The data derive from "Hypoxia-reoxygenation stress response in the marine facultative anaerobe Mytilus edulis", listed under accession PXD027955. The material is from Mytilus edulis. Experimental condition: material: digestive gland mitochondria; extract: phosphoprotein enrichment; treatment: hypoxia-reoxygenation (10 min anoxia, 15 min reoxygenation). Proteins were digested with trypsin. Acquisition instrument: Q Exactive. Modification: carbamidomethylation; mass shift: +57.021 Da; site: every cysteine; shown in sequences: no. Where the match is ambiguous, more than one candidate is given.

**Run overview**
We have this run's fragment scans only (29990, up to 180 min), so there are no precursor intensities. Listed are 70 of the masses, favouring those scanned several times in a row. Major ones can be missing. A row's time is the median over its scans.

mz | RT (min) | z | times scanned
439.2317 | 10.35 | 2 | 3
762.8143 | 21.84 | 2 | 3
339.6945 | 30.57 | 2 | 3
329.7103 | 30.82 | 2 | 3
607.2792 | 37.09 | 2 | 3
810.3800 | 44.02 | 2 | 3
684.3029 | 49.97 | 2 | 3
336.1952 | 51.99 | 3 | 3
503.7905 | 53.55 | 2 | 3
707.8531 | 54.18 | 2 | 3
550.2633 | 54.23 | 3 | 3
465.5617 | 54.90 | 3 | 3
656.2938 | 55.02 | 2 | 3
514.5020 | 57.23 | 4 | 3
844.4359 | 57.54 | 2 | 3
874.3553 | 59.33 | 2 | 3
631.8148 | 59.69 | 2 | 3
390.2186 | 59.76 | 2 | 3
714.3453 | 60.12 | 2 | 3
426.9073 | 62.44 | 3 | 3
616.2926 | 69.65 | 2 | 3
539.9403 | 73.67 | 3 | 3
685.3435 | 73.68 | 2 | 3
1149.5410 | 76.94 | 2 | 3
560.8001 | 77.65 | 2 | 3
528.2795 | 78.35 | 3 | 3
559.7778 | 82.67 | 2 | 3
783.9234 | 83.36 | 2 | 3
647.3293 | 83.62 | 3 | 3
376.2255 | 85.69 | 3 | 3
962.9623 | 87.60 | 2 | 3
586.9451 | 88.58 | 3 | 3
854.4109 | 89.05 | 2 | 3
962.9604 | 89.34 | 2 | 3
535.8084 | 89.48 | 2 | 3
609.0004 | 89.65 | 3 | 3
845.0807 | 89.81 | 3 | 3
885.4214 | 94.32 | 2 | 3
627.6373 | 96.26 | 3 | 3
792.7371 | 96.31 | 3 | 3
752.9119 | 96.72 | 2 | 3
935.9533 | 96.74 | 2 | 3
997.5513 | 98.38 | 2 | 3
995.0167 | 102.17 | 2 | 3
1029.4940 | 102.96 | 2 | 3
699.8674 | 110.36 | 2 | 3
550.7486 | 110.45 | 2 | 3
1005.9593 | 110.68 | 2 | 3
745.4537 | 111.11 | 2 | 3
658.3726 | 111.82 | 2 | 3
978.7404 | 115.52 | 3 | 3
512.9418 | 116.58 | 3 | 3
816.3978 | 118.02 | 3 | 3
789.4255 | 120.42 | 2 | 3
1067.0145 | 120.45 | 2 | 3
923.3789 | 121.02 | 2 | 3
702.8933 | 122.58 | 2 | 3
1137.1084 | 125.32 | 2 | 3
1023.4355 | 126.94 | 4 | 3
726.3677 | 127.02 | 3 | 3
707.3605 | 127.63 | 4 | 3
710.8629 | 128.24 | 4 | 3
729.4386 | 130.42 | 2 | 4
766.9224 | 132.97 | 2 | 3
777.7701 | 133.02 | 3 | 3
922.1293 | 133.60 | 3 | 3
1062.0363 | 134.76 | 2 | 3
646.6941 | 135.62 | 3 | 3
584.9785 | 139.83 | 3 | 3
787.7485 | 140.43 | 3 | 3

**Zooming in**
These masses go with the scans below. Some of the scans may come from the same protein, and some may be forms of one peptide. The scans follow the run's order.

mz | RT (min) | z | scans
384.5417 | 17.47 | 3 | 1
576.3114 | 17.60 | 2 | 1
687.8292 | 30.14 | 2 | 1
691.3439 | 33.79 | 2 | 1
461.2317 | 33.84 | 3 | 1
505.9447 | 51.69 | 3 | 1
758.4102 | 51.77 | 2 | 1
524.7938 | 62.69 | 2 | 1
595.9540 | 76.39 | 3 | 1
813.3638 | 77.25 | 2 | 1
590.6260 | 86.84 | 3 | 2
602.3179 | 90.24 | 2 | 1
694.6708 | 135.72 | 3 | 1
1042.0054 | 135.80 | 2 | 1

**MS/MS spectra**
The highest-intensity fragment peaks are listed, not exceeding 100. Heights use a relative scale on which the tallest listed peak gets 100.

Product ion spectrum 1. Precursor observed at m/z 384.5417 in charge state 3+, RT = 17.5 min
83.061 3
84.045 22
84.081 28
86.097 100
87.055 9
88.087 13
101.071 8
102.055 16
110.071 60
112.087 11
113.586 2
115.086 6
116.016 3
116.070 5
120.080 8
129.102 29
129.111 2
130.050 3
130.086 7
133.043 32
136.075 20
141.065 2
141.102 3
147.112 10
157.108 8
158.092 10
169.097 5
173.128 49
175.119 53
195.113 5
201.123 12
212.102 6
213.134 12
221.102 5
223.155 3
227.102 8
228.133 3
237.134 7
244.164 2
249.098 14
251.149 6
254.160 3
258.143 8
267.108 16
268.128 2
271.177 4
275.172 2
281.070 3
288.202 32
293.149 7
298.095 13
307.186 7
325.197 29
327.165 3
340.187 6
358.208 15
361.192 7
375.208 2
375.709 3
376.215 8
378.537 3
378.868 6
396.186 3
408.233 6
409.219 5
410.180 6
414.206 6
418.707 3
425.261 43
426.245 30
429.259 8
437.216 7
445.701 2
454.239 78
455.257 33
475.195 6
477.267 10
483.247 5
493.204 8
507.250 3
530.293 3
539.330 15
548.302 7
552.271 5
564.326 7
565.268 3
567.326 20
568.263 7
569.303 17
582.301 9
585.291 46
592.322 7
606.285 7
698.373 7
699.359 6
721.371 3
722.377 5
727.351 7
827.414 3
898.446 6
Likeliest peptide: RPAEICHLR
Conf.: 0.99
Protein: Large ribosomal subunit protein uL22m (MEDL_26689, A0A8S3S2Q0)
Peak labels: imm. E-H2O = 84.05; imm. L/I = 86.10; imm. E = 102.06; imm. H = 110.07; imm. R-NH3 = 112.09; imm. C(cam) = 133.04; internal PA-CO = 141.10; y1-H2O = 157.11; y1-NH3 = 158.09; internal PA = 169.10; y1 = 175.12; y3^2 = 213.13; internal HL-CO = 223.16; b2-NH3 = 237.13; internal HL = 251.15; b2 = 254.16; y2-NH3 = 271.18; y2 = 288.20; y4^2 = 293.15; internal CH = 298.10; b3-H2O = 307.19; b3 = 325.20; parent-H2O^3 = 378.54; parent-NH3^3 = 378.87; y3-NH3 = 408.23; y3 = 425.26; a4 = 426.25; b4-NH3 = 437.22; b4 = 454.24; a5 = 539.33; b5 = 567.33; y4-NH3 = 568.26; y4 = 585.29; y5 = 698.37; a6 = 699.36; b6 = 727.35; y6 = 827.41; y7 = 898.45

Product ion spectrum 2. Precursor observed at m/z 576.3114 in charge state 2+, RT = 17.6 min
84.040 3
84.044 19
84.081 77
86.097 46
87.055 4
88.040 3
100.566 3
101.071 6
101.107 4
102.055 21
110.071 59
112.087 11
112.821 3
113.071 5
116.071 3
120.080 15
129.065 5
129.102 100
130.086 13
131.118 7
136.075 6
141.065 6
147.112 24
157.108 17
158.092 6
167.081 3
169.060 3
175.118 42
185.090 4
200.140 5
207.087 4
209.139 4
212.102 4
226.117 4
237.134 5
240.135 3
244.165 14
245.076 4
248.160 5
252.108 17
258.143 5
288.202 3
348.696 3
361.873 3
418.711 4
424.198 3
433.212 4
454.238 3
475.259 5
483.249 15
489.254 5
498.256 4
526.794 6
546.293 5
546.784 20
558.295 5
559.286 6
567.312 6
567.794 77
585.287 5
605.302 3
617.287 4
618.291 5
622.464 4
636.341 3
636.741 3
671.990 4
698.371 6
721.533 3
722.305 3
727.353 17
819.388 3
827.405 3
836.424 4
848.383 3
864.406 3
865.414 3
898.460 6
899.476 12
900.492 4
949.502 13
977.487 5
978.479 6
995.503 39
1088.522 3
Same neutral mass as scan 1, at another charge and at about the same time. The peaks in common include that scan's b4, b6, y1, y2, y4, y5, y6 and y7.
Likeliest peptide: RPAEICHLR
Conf.: 0.99
Protein: Large ribosomal subunit protein uL22m (MEDL_26689, A0A8S3S2Q0)
Peak labels: imm. E-H2O = 84.04; imm. L/I = 86.10; imm. E = 102.06; imm. H = 110.07; imm. R-NH3 = 112.09; y1-H2O = 157.11; y1-NH3 = 158.09; y1 = 175.12; b2-NH3 = 237.13; y2 = 288.20; b7-NH3^2 = 424.20; b4 = 454.24; b8^2 = 489.25; y8^2 = 498.26; b5 = 567.31; parent-NH3^2 = 567.79; y4 = 585.29; y5 = 698.37; b6 = 727.35; y6 = 827.41; b7 = 864.41; b7+i = 865.41; y7 = 898.46; a8 = 949.50; b8 = 977.49; y8-NH3 = 978.48; y8 = 995.50

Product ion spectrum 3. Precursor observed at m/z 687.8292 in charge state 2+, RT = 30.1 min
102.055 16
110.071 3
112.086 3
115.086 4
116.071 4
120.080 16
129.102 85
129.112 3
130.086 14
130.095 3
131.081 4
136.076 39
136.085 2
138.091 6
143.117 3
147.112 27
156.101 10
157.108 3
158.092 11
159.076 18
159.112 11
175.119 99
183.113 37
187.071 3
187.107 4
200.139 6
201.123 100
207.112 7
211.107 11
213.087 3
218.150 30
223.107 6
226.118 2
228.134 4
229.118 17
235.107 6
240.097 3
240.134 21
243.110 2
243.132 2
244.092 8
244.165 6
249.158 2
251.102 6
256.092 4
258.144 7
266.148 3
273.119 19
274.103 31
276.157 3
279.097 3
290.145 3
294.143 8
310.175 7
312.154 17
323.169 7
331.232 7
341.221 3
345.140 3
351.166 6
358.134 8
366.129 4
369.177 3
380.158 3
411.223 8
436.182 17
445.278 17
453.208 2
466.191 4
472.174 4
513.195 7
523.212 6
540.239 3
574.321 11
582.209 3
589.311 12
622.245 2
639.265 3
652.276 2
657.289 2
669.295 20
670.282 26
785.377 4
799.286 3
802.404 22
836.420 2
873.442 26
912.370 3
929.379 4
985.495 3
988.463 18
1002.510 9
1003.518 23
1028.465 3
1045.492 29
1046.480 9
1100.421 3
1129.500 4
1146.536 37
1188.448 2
Likeliest peptide: EVTGDANNENIAK
Conf.: 0.99
Protein: RDH13 (MEDL_62962, A0A8S3UZ56)
Peak labels: a1 = 102.06; y1-H2O = 129.10; y1-NH3 = 130.09; y1 = 147.11; y2-H2O = 200.14; a2 = 201.12; b2-H2O = 211.11; y2 = 218.15; b2 = 229.12; internal VTG-H2O = 240.13; internal GDA = 244.09; internal TGD-H2O = 256.09; internal VTG = 258.14; internal TGD = 274.10; b3-H2O = 312.15; y3 = 331.23; internal TGDA = 345.14; internal NNE = 358.13; b4-H2O = 369.18; y4 = 445.28; y5 = 574.32; y7-NH3 = 785.38; y7 = 802.40; y8 = 873.44; b9-H2O = 912.37; y9 = 988.46; y10-NH3 = 1028.47; y10 = 1045.49; y11-NH3 = 1129.50; y11 = 1146.54

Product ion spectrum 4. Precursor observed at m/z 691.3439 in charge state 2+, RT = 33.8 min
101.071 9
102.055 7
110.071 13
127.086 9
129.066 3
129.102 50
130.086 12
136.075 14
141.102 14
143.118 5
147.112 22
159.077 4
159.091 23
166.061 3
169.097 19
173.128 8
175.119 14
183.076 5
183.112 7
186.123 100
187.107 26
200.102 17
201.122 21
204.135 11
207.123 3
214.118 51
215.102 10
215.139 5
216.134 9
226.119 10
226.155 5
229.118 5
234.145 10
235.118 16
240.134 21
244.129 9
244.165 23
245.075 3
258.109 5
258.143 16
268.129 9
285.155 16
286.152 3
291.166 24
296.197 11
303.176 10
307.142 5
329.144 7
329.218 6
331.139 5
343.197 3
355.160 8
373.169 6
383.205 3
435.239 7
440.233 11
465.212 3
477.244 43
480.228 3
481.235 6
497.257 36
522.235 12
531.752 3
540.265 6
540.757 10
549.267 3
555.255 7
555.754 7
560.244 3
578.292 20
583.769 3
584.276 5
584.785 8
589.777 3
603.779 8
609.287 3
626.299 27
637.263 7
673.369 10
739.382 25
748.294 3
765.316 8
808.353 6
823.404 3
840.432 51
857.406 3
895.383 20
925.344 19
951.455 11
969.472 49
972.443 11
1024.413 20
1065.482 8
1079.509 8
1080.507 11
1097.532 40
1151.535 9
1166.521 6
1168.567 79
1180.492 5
Likeliest peptide: NVAQETLEGHQR
Conf.: 0.99
Protein: FLOT (MEDL_56872, A0A8S3UFP1)
Peak labels: imm. Q = 101.07; imm. E = 102.06; imm. H = 110.07; y1 = 175.12; a2 = 186.12; internal AQ = 200.10; b2 = 214.12; internal TL = 215.14; internal QE = 258.11; b3-NH3 = 268.13; b3 = 285.16; y2-NH3 = 286.15; y2 = 303.18; internal AQE = 329.14; y3 = 440.23; y4-NH3 = 480.23; y4 = 497.26; y9-NH3^2 = 540.76; y9^2 = 549.27; y10^2 = 584.79; y5 = 626.30; y6 = 739.38; y7-NH3 = 823.40; y7 = 840.43; y8-H2O = 951.46; y8 = 969.47; b10 = 1079.51; y9-NH3 = 1080.51; y9 = 1097.53; y10-NH3 = 1151.54; y10 = 1168.57

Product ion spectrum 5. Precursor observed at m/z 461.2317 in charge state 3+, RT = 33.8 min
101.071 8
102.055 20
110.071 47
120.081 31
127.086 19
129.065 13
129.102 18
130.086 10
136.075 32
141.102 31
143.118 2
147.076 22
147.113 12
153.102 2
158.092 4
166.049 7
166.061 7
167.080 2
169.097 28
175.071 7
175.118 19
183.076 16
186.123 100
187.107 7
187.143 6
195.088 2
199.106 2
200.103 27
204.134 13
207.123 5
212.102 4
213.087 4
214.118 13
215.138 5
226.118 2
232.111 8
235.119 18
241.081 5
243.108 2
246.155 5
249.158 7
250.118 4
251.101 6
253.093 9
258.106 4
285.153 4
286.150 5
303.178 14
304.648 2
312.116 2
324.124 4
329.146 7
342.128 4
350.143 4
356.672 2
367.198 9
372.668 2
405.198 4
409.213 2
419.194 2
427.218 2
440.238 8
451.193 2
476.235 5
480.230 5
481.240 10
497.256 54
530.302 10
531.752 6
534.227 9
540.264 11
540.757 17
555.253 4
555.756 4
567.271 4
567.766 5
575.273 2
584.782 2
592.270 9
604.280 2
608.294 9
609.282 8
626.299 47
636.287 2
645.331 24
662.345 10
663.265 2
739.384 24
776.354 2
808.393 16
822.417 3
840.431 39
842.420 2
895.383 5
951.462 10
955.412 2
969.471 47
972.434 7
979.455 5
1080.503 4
The same neutral mass as scan 4, in a different charge state and at about the same time. The peaks in common include that scan's y2, y3, y4, y5, y6, y7, y8 and y10^2.
Likeliest peptide: NVAQETLEGHQR
Conf.: 0.99
Protein: FLOT (MEDL_56872, A0A8S3UFP1)
Peak labels: imm. Q = 101.07; imm. E = 102.06; imm. H = 110.07; y1-NH3 = 158.09; y1 = 175.12; a2 = 186.12; internal TL-CO = 187.14; internal GH = 195.09; internal AQ = 200.10; b2 = 214.12; internal TL = 215.14; internal QE = 258.11; b3 = 285.15; y2-NH3 = 286.15; y2 = 303.18; y5-H2O^2 = 304.65; internal AQE = 329.15; y3 = 440.24; y8-H2O^2 = 476.24; y4-NH3 = 480.23; y4 = 497.26; b10-NH3^2 = 531.75; b10^2 = 540.26; y9-NH3^2 = 540.76; y10^2 = 584.78; b11^2 = 604.28; y5-H2O = 608.29; y5 = 626.30; y6 = 739.38; y7-H2O = 822.42; y7 = 840.43; y8-H2O = 951.46; y8 = 969.47; y9-NH3 = 1080.50

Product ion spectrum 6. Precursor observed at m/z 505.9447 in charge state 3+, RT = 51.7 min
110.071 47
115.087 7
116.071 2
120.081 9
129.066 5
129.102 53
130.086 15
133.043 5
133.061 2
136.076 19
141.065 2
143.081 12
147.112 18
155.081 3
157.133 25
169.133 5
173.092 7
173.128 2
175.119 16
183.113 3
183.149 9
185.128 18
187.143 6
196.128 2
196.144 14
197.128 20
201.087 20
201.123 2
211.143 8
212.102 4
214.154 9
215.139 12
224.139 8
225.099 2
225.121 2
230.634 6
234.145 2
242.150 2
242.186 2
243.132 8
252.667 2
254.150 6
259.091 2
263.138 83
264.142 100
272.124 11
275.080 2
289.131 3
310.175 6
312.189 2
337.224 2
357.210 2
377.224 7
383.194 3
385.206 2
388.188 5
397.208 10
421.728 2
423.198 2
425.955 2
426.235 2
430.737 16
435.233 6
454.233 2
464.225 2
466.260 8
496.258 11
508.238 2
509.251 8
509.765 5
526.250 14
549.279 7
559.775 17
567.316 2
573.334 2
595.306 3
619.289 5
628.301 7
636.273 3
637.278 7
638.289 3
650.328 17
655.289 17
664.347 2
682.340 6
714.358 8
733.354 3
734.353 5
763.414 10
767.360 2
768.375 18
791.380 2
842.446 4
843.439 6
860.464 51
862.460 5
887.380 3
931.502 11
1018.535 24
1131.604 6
Likeliest peptide: IAAEISAPLTNCKK
Conf.: 0.99
Protein: FLOT (MEDL_56872, A0A8S3UFP1)
Peak labels: y1-H2O = 129.10; y1-NH3 = 130.09; imm. C(cam) = 133.04; y1 = 147.11; a2 = 157.13; b2 = 185.13; internal AAE = 272.12; internal PLT = 312.19; a4 = 357.21; b4 = 385.21; y7-H2O^2 = 421.73; internal PLTN = 426.24; y7^2 = 430.74; y3 = 435.23; y8^2 = 466.26; y9^2 = 509.77; y4 = 549.28; b6-H2O = 567.32; y5 = 650.33; internal PLTNCK = 714.36; y6 = 763.41; y7-H2O = 842.45; y7-NH3 = 843.44; y7 = 860.46; y8 = 931.50; y9 = 1018.54; y10 = 1131.60

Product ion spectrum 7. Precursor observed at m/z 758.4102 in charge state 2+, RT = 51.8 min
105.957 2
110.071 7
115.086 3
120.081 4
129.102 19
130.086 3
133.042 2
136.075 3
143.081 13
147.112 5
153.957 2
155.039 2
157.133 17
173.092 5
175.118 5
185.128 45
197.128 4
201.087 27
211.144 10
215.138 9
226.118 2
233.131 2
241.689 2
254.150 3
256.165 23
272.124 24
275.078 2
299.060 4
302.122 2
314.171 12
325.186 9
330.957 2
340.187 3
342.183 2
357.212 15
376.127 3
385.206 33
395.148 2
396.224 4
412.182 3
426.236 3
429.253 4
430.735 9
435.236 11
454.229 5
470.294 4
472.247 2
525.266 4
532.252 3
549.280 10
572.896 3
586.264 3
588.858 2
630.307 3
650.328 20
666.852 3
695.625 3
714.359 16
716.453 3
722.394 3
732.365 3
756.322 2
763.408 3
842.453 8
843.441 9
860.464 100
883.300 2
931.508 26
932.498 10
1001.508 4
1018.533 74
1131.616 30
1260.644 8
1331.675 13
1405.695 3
Same neutral mass as scan 6, in a different charge state and at about the same time. The peaks in common include scan 6's y4, y5, y6, y7, y7^2, y8, y9 and y10.
Likeliest peptide: IAAEISAPLTNCKK
Conf.: 0.90
Protein: FLOT (MEDL_56872, A0A8S3UFP1)
Peak labels: internal AA-CO = 115.09; y1-H2O = 129.10; y1-NH3 = 130.09; imm. C(cam) = 133.04; internal AA = 143.08; y1 = 147.11; a2 = 157.13; internal AE-CO = 173.09; b2 = 185.13; internal LT-H2O = 197.13; internal AE = 201.09; internal PL = 211.14; internal LT = 215.14; b3 = 256.17; internal AAE = 272.12; internal NC = 275.08; internal AEI = 314.17; a4 = 357.21; internal TNC = 376.13; b4 = 385.21; internal PLTN = 426.24; y7^2 = 430.74; y3 = 435.24; y4-NH3 = 532.25; y4 = 549.28; internal PLTNC = 586.26; y5 = 650.33; internal PLTNCK = 714.36; y6 = 763.41; y7-H2O = 842.45; y7-NH3 = 843.44; y7 = 860.46; y8 = 931.51; y9-NH3 = 1001.51; y9 = 1018.53; y10 = 1131.62

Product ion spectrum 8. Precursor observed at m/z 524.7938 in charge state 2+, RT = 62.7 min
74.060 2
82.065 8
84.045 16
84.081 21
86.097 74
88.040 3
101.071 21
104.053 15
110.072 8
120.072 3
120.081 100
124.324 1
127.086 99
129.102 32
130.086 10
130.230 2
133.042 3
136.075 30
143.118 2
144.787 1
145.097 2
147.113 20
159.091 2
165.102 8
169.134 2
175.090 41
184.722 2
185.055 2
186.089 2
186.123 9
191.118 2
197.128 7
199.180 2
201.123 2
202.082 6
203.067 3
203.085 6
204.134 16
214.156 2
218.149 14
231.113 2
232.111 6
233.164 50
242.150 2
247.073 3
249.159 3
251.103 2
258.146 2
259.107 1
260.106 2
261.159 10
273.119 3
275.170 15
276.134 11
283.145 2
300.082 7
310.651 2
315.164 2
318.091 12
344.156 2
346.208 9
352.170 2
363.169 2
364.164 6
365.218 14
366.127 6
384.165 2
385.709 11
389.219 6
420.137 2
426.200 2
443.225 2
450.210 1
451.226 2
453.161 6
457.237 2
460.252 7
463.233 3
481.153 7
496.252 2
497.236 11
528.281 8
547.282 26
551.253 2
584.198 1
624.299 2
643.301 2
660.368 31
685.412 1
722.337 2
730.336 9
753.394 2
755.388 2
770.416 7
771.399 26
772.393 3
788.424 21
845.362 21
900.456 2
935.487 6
Likeliest peptide: LFQLSNAAGK
Conf.: 0.99
Protein: HP domain-containing protein (MEDL_37849, A0A8S3SYM4)
Peak labels: imm. Q-NH3 = 84.05; imm. K-NH3 = 84.08; imm. L/I = 86.10; imm. Q = 101.07; imm. F = 120.08; y1-H2O = 129.10; y1-NH3 = 130.09; y1 = 147.11; internal NA = 186.09; y2-H2O = 186.12; internal LS = 201.12; internal SN = 202.08; y2 = 204.13; internal QL-CO = 214.16; a2 = 233.16; internal QL = 242.15; y3-NH3 = 258.15; b2 = 261.16; internal SNA = 273.12; y3 = 275.17; internal FQ = 276.13; internal LSN = 315.16; internal SNAA = 344.16; y4 = 346.21; y8-H2O^2 = 385.71; b3 = 389.22; y5-NH3 = 443.23; y5 = 460.25; y6 = 547.28; y7 = 660.37; y8-H2O = 770.42; y8-NH3 = 771.40; y8 = 788.42; y9 = 935.49

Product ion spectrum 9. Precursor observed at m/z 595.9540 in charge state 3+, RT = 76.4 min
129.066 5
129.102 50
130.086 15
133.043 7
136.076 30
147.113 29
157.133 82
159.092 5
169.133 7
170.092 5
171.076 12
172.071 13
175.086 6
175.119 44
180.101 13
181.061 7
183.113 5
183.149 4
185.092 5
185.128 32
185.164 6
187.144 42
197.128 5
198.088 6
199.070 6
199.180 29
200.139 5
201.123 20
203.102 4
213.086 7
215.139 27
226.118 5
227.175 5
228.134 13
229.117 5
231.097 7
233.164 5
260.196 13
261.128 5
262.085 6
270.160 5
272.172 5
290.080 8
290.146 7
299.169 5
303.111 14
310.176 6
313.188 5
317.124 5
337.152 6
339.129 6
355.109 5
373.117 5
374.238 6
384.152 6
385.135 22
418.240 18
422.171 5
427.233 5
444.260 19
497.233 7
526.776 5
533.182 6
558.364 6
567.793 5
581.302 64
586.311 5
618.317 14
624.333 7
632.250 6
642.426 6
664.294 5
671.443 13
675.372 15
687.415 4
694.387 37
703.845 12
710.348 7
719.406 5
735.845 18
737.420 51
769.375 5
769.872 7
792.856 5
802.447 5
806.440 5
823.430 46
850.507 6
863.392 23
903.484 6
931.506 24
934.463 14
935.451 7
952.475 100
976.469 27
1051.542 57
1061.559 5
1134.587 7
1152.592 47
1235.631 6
Likeliest peptide: AIMGNM(+15.99)TVEEIYKDR
Conf.: 0.90
Runners-up: AIM(+15.99)GNMTVEEIYKDR 0.05
Protein: FLOT (MEDL_56872, A0A8S3UFP1)
Peak labels (top candidate): imm. Y = 136.08; a2 = 157.13; internal GN = 172.07; y1 = 175.12; internal TV-H2O = 183.11; b2 = 185.13; internal TV = 201.12; internal VE = 229.12; internal NM(+15.99) = 262.09; y2 = 290.15; internal MGN = 303.11; y3 = 418.24; y9-H2O^2 = 567.79; y4 = 581.30; y5 = 694.39; y12-CH4SO^2 = 703.85; y12^2 = 735.85; y13-NH3^2 = 792.86; y6 = 823.43; y7-H2O = 934.46; y7-NH3 = 935.45; y7 = 952.48; y8 = 1051.54; y9-H2O = 1134.59; y9 = 1152.59; y10-CH4SO = 1235.63

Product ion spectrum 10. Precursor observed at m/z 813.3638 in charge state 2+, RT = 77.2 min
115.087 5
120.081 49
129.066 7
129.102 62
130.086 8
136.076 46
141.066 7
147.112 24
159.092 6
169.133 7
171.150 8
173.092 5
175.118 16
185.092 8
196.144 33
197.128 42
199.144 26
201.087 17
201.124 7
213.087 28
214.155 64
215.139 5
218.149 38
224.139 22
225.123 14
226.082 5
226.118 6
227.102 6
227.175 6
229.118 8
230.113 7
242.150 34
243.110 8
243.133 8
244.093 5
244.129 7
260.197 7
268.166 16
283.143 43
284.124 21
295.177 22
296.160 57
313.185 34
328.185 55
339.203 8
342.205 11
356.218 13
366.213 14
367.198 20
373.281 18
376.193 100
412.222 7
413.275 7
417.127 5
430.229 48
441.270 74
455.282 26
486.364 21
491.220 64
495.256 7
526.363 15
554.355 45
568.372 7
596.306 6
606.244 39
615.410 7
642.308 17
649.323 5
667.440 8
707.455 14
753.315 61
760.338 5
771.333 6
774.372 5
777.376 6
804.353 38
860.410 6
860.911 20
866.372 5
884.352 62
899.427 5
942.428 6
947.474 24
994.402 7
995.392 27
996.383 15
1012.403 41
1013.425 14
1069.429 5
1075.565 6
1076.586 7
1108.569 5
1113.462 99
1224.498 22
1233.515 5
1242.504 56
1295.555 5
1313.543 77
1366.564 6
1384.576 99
Likeliest peptide: QLAAETQMFDDGSGR
Conf.: 0.99
Protein: HP domain-containing protein (MEDL_37849, A0A8S3SYM4)
Peak labels: imm. F = 120.08; internal AE-CO = 173.09; y1 = 175.12; internal AE = 201.09; a2 = 214.16; b2-H2O = 224.14; b2-NH3 = 225.12; internal TQ = 230.11; b2 = 242.15; b3-H2O = 295.18; b3-NH3 = 296.16; b3 = 313.19; b4-H2O = 366.21; b4-NH3 = 367.20; y4 = 376.19; y5 = 491.22; b5-H2O = 495.26; b6-H2O = 596.31; y6 = 606.24; y7 = 753.32; parent-H2O^2 = 804.35; y8 = 884.35; y9-H2O = 994.40; y9-NH3 = 995.39; y9 = 1012.40; y10 = 1113.46; y11-H2O = 1224.50; b11-NH3 = 1233.52; y11 = 1242.50; y12 = 1313.54; y13-H2O = 1366.56; y13 = 1384.58

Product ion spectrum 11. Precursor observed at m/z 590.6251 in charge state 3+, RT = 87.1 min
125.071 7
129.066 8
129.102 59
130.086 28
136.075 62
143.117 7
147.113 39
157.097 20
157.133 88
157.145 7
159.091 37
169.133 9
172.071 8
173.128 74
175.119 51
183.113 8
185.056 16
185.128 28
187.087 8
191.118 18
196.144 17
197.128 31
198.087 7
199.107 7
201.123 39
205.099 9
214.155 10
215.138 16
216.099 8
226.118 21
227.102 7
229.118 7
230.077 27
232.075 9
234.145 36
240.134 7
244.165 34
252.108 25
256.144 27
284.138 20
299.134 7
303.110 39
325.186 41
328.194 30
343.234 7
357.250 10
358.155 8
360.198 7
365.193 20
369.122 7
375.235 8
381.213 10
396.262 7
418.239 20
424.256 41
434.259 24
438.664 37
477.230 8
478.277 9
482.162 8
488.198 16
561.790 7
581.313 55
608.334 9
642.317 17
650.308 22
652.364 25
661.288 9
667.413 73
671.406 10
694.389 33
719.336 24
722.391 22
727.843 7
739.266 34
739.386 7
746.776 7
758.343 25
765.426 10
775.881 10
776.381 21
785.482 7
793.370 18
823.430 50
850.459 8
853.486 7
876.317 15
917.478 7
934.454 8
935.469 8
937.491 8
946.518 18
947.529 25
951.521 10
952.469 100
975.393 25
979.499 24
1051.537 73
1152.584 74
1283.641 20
Against scan 9, this peptide measures about 15.99 Da lighter. Shared peaks include that scan's y1, y3, y4, y5, y6, y7, y8 and y9. Moved by the same mass, divided by the ion's charge: scan 9's y12^2 to 727.84.
Likeliest peptide: AIMGNMTVEEIYKDR
Conf.: 0.99
Protein: FLOT (MEDL_56872, A0A8S3UFP1)
Peak labels: imm. Y = 136.08; a2 = 157.13; y1 = 175.12; b2 = 185.13; internal MGN = 303.11; y3 = 418.24; y4 = 581.31; y10^2 = 642.32; y5 = 694.39; y12^2 = 727.84; y13^2 = 793.37; y6 = 823.43; y7-H2O = 934.45; y7 = 952.47; y8 = 1051.54; y9 = 1152.58; y10 = 1283.64

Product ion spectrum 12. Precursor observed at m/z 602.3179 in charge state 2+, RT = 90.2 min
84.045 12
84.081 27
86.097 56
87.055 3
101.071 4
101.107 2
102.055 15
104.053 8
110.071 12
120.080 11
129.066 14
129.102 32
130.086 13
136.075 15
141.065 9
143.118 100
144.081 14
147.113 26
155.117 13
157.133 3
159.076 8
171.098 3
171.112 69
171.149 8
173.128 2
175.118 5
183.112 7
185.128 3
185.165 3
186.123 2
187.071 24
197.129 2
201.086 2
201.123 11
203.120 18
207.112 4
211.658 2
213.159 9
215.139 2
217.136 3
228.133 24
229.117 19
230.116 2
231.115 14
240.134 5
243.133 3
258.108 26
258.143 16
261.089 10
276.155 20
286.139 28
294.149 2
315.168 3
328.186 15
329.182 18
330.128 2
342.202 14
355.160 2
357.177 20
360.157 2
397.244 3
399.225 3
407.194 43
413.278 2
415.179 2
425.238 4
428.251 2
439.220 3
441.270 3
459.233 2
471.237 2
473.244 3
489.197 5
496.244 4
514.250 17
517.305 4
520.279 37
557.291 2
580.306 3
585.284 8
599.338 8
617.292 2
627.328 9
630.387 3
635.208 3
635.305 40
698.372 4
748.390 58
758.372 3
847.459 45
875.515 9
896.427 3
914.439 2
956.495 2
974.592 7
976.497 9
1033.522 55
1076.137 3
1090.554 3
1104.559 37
Likeliest peptide: VAGEVLDIMEK
Conf.: 0.99
Protein: FLOT (MEDL_56872, A0A8S3UFP1)
Peak labels: imm. E-H2O = 84.05; imm. K-NH3 = 84.08; imm. L/I = 86.10; internal AG-CO = 101.07; imm. K = 101.11; imm. E = 102.06; imm. M = 104.05; internal AG = 129.07; y1-H2O = 129.10; y1-NH3 = 130.09; a2 = 143.12; y1 = 147.11; internal GE-CO = 159.08; b2 = 171.11; internal VL-CO = 185.17; internal GE = 187.07; internal EV-CO = 201.12; internal VL = 213.16; b3 = 228.13; internal EV = 229.12; internal AGE = 258.11; y2-H2O = 258.14; internal ME = 261.09; y2 = 276.16; internal GEV = 286.14; internal VLD = 328.19; a4 = 329.18; internal EVL = 342.20; b4 = 357.18; internal DIM = 360.16; internal GEVL = 399.23; y3 = 407.19; internal VLDI = 441.27; internal LDIM = 473.24; internal DIME = 489.20; y4 = 520.28; y5-H2O = 617.29; y5 = 635.31; y6 = 748.39; y7 = 847.46; y8 = 976.50; y9 = 1033.52; y10 = 1104.56

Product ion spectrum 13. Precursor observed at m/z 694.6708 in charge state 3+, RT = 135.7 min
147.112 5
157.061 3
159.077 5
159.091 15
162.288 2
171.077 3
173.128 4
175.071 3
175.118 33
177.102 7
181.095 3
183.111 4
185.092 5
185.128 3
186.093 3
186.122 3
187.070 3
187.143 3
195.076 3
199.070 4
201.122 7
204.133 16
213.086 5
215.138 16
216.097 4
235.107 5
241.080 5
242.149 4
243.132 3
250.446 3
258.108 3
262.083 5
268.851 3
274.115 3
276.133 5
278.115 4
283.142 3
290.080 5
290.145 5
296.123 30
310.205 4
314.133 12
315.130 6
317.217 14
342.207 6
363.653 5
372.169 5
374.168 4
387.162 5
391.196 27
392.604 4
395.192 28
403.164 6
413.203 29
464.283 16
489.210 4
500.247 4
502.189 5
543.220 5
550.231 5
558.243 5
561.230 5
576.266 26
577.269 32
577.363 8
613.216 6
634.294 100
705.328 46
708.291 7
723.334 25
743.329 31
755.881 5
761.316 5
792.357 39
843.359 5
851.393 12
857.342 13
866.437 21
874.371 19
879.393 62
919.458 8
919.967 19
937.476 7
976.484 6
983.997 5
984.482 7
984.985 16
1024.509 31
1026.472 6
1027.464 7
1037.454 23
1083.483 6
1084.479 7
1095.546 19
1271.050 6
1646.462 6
Likeliest peptide: IQGSNQDMLASACELFLGK
Conf.: 0.99
Protein: FLOT (MEDL_56872, A0A8S3UFP1)
Peak labels: y1 = 147.11; y2-H2O = 186.12; y2 = 204.13; b2 = 242.15; y3 = 317.22; y4 = 464.28; b5 = 500.25; y5 = 577.36; b7 = 743.33; b8-NH3 = 857.34; y7 = 866.44; b8 = 874.37; y8-H2O = 919.46; y8 = 937.48; y9 = 1024.51; y10 = 1095.55

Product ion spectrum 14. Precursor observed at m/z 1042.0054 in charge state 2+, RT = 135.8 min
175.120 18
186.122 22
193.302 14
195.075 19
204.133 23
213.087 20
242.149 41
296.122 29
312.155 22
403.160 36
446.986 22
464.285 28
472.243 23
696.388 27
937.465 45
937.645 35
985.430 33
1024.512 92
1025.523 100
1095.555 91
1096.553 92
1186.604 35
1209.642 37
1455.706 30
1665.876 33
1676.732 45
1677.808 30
Likeliest peptide: IQGSNQDMLASACELFLGK via the M+1 peak
Conf.: 0.90
Protein: FLOT (MEDL_56872, A0A8S3UFP1)
Peak labels: y2-H2O = 186.12; y2 = 204.13; b2 = 242.15; internal CEL = 403.16; y4 = 464.29; y8 = 937.47; y9 = 1024.51; y9+i = 1025.52; y10 = 1095.56; y10+i = 1096.55

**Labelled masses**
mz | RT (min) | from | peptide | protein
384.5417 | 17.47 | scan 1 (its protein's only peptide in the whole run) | RPAEICHLR | Large ribosomal subunit protein uL22m (A0A8S3S2Q0) (rests on one peptide)
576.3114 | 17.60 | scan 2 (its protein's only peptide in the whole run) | RPAEICHLR | Large ribosomal subunit protein uL22m (A0A8S3S2Q0) (rests on one peptide)
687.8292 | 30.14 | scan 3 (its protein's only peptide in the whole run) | EVTGDANNENIAK | RDH13 (A0A8S3UZ56) (rests on one peptide)
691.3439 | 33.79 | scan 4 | NVAQETLEGHQR | FLOT (A0A8S3UFP1)
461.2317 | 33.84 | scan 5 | NVAQETLEGHQR | FLOT (A0A8S3UFP1)
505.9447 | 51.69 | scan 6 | IAAEISAPLTNCKK | FLOT (A0A8S3UFP1)
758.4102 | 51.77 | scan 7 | IAAEISAPLTNCKK | FLOT (A0A8S3UFP1)
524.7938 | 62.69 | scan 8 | LFQLSNAAGK | HP domain-containing protein (A0A8S3SYM4)
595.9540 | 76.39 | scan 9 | AIMGNM(+15.99)TVEEIYKDR (site uncertain) | FLOT (A0A8S3UFP1)
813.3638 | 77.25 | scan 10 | QLAAETQMFDDGSGR | HP domain-containing protein (A0A8S3SYM4)
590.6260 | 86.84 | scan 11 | AIMGNMTVEEIYKDR | FLOT (A0A8S3UFP1)
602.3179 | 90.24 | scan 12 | VAGEVLDIMEK | FLOT (A0A8S3UFP1)
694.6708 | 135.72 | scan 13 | IQGSNQDMLASACELFLGK | FLOT (A0A8S3UFP1)
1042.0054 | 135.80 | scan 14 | IQGSNQDMLASACELFLGK via the M+1 peak | FLOT (A0A8S3UFP1)

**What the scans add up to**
- Scans 4, 5, 6, 7, 9, 11, 12, 13 and 14: 5 peptides of FLOT (MEDL_56872, A0A8S3UFP1). These scans cover residues 68-86, 93-119, 391-404 and 420-430 of its 453 residues.
- Scans 8 and 10: 2 peptides of HP domain-containing protein (MEDL_37849, A0A8S3SYM4). These scans cover residues 128-142 and 297-306 of its 490 residues.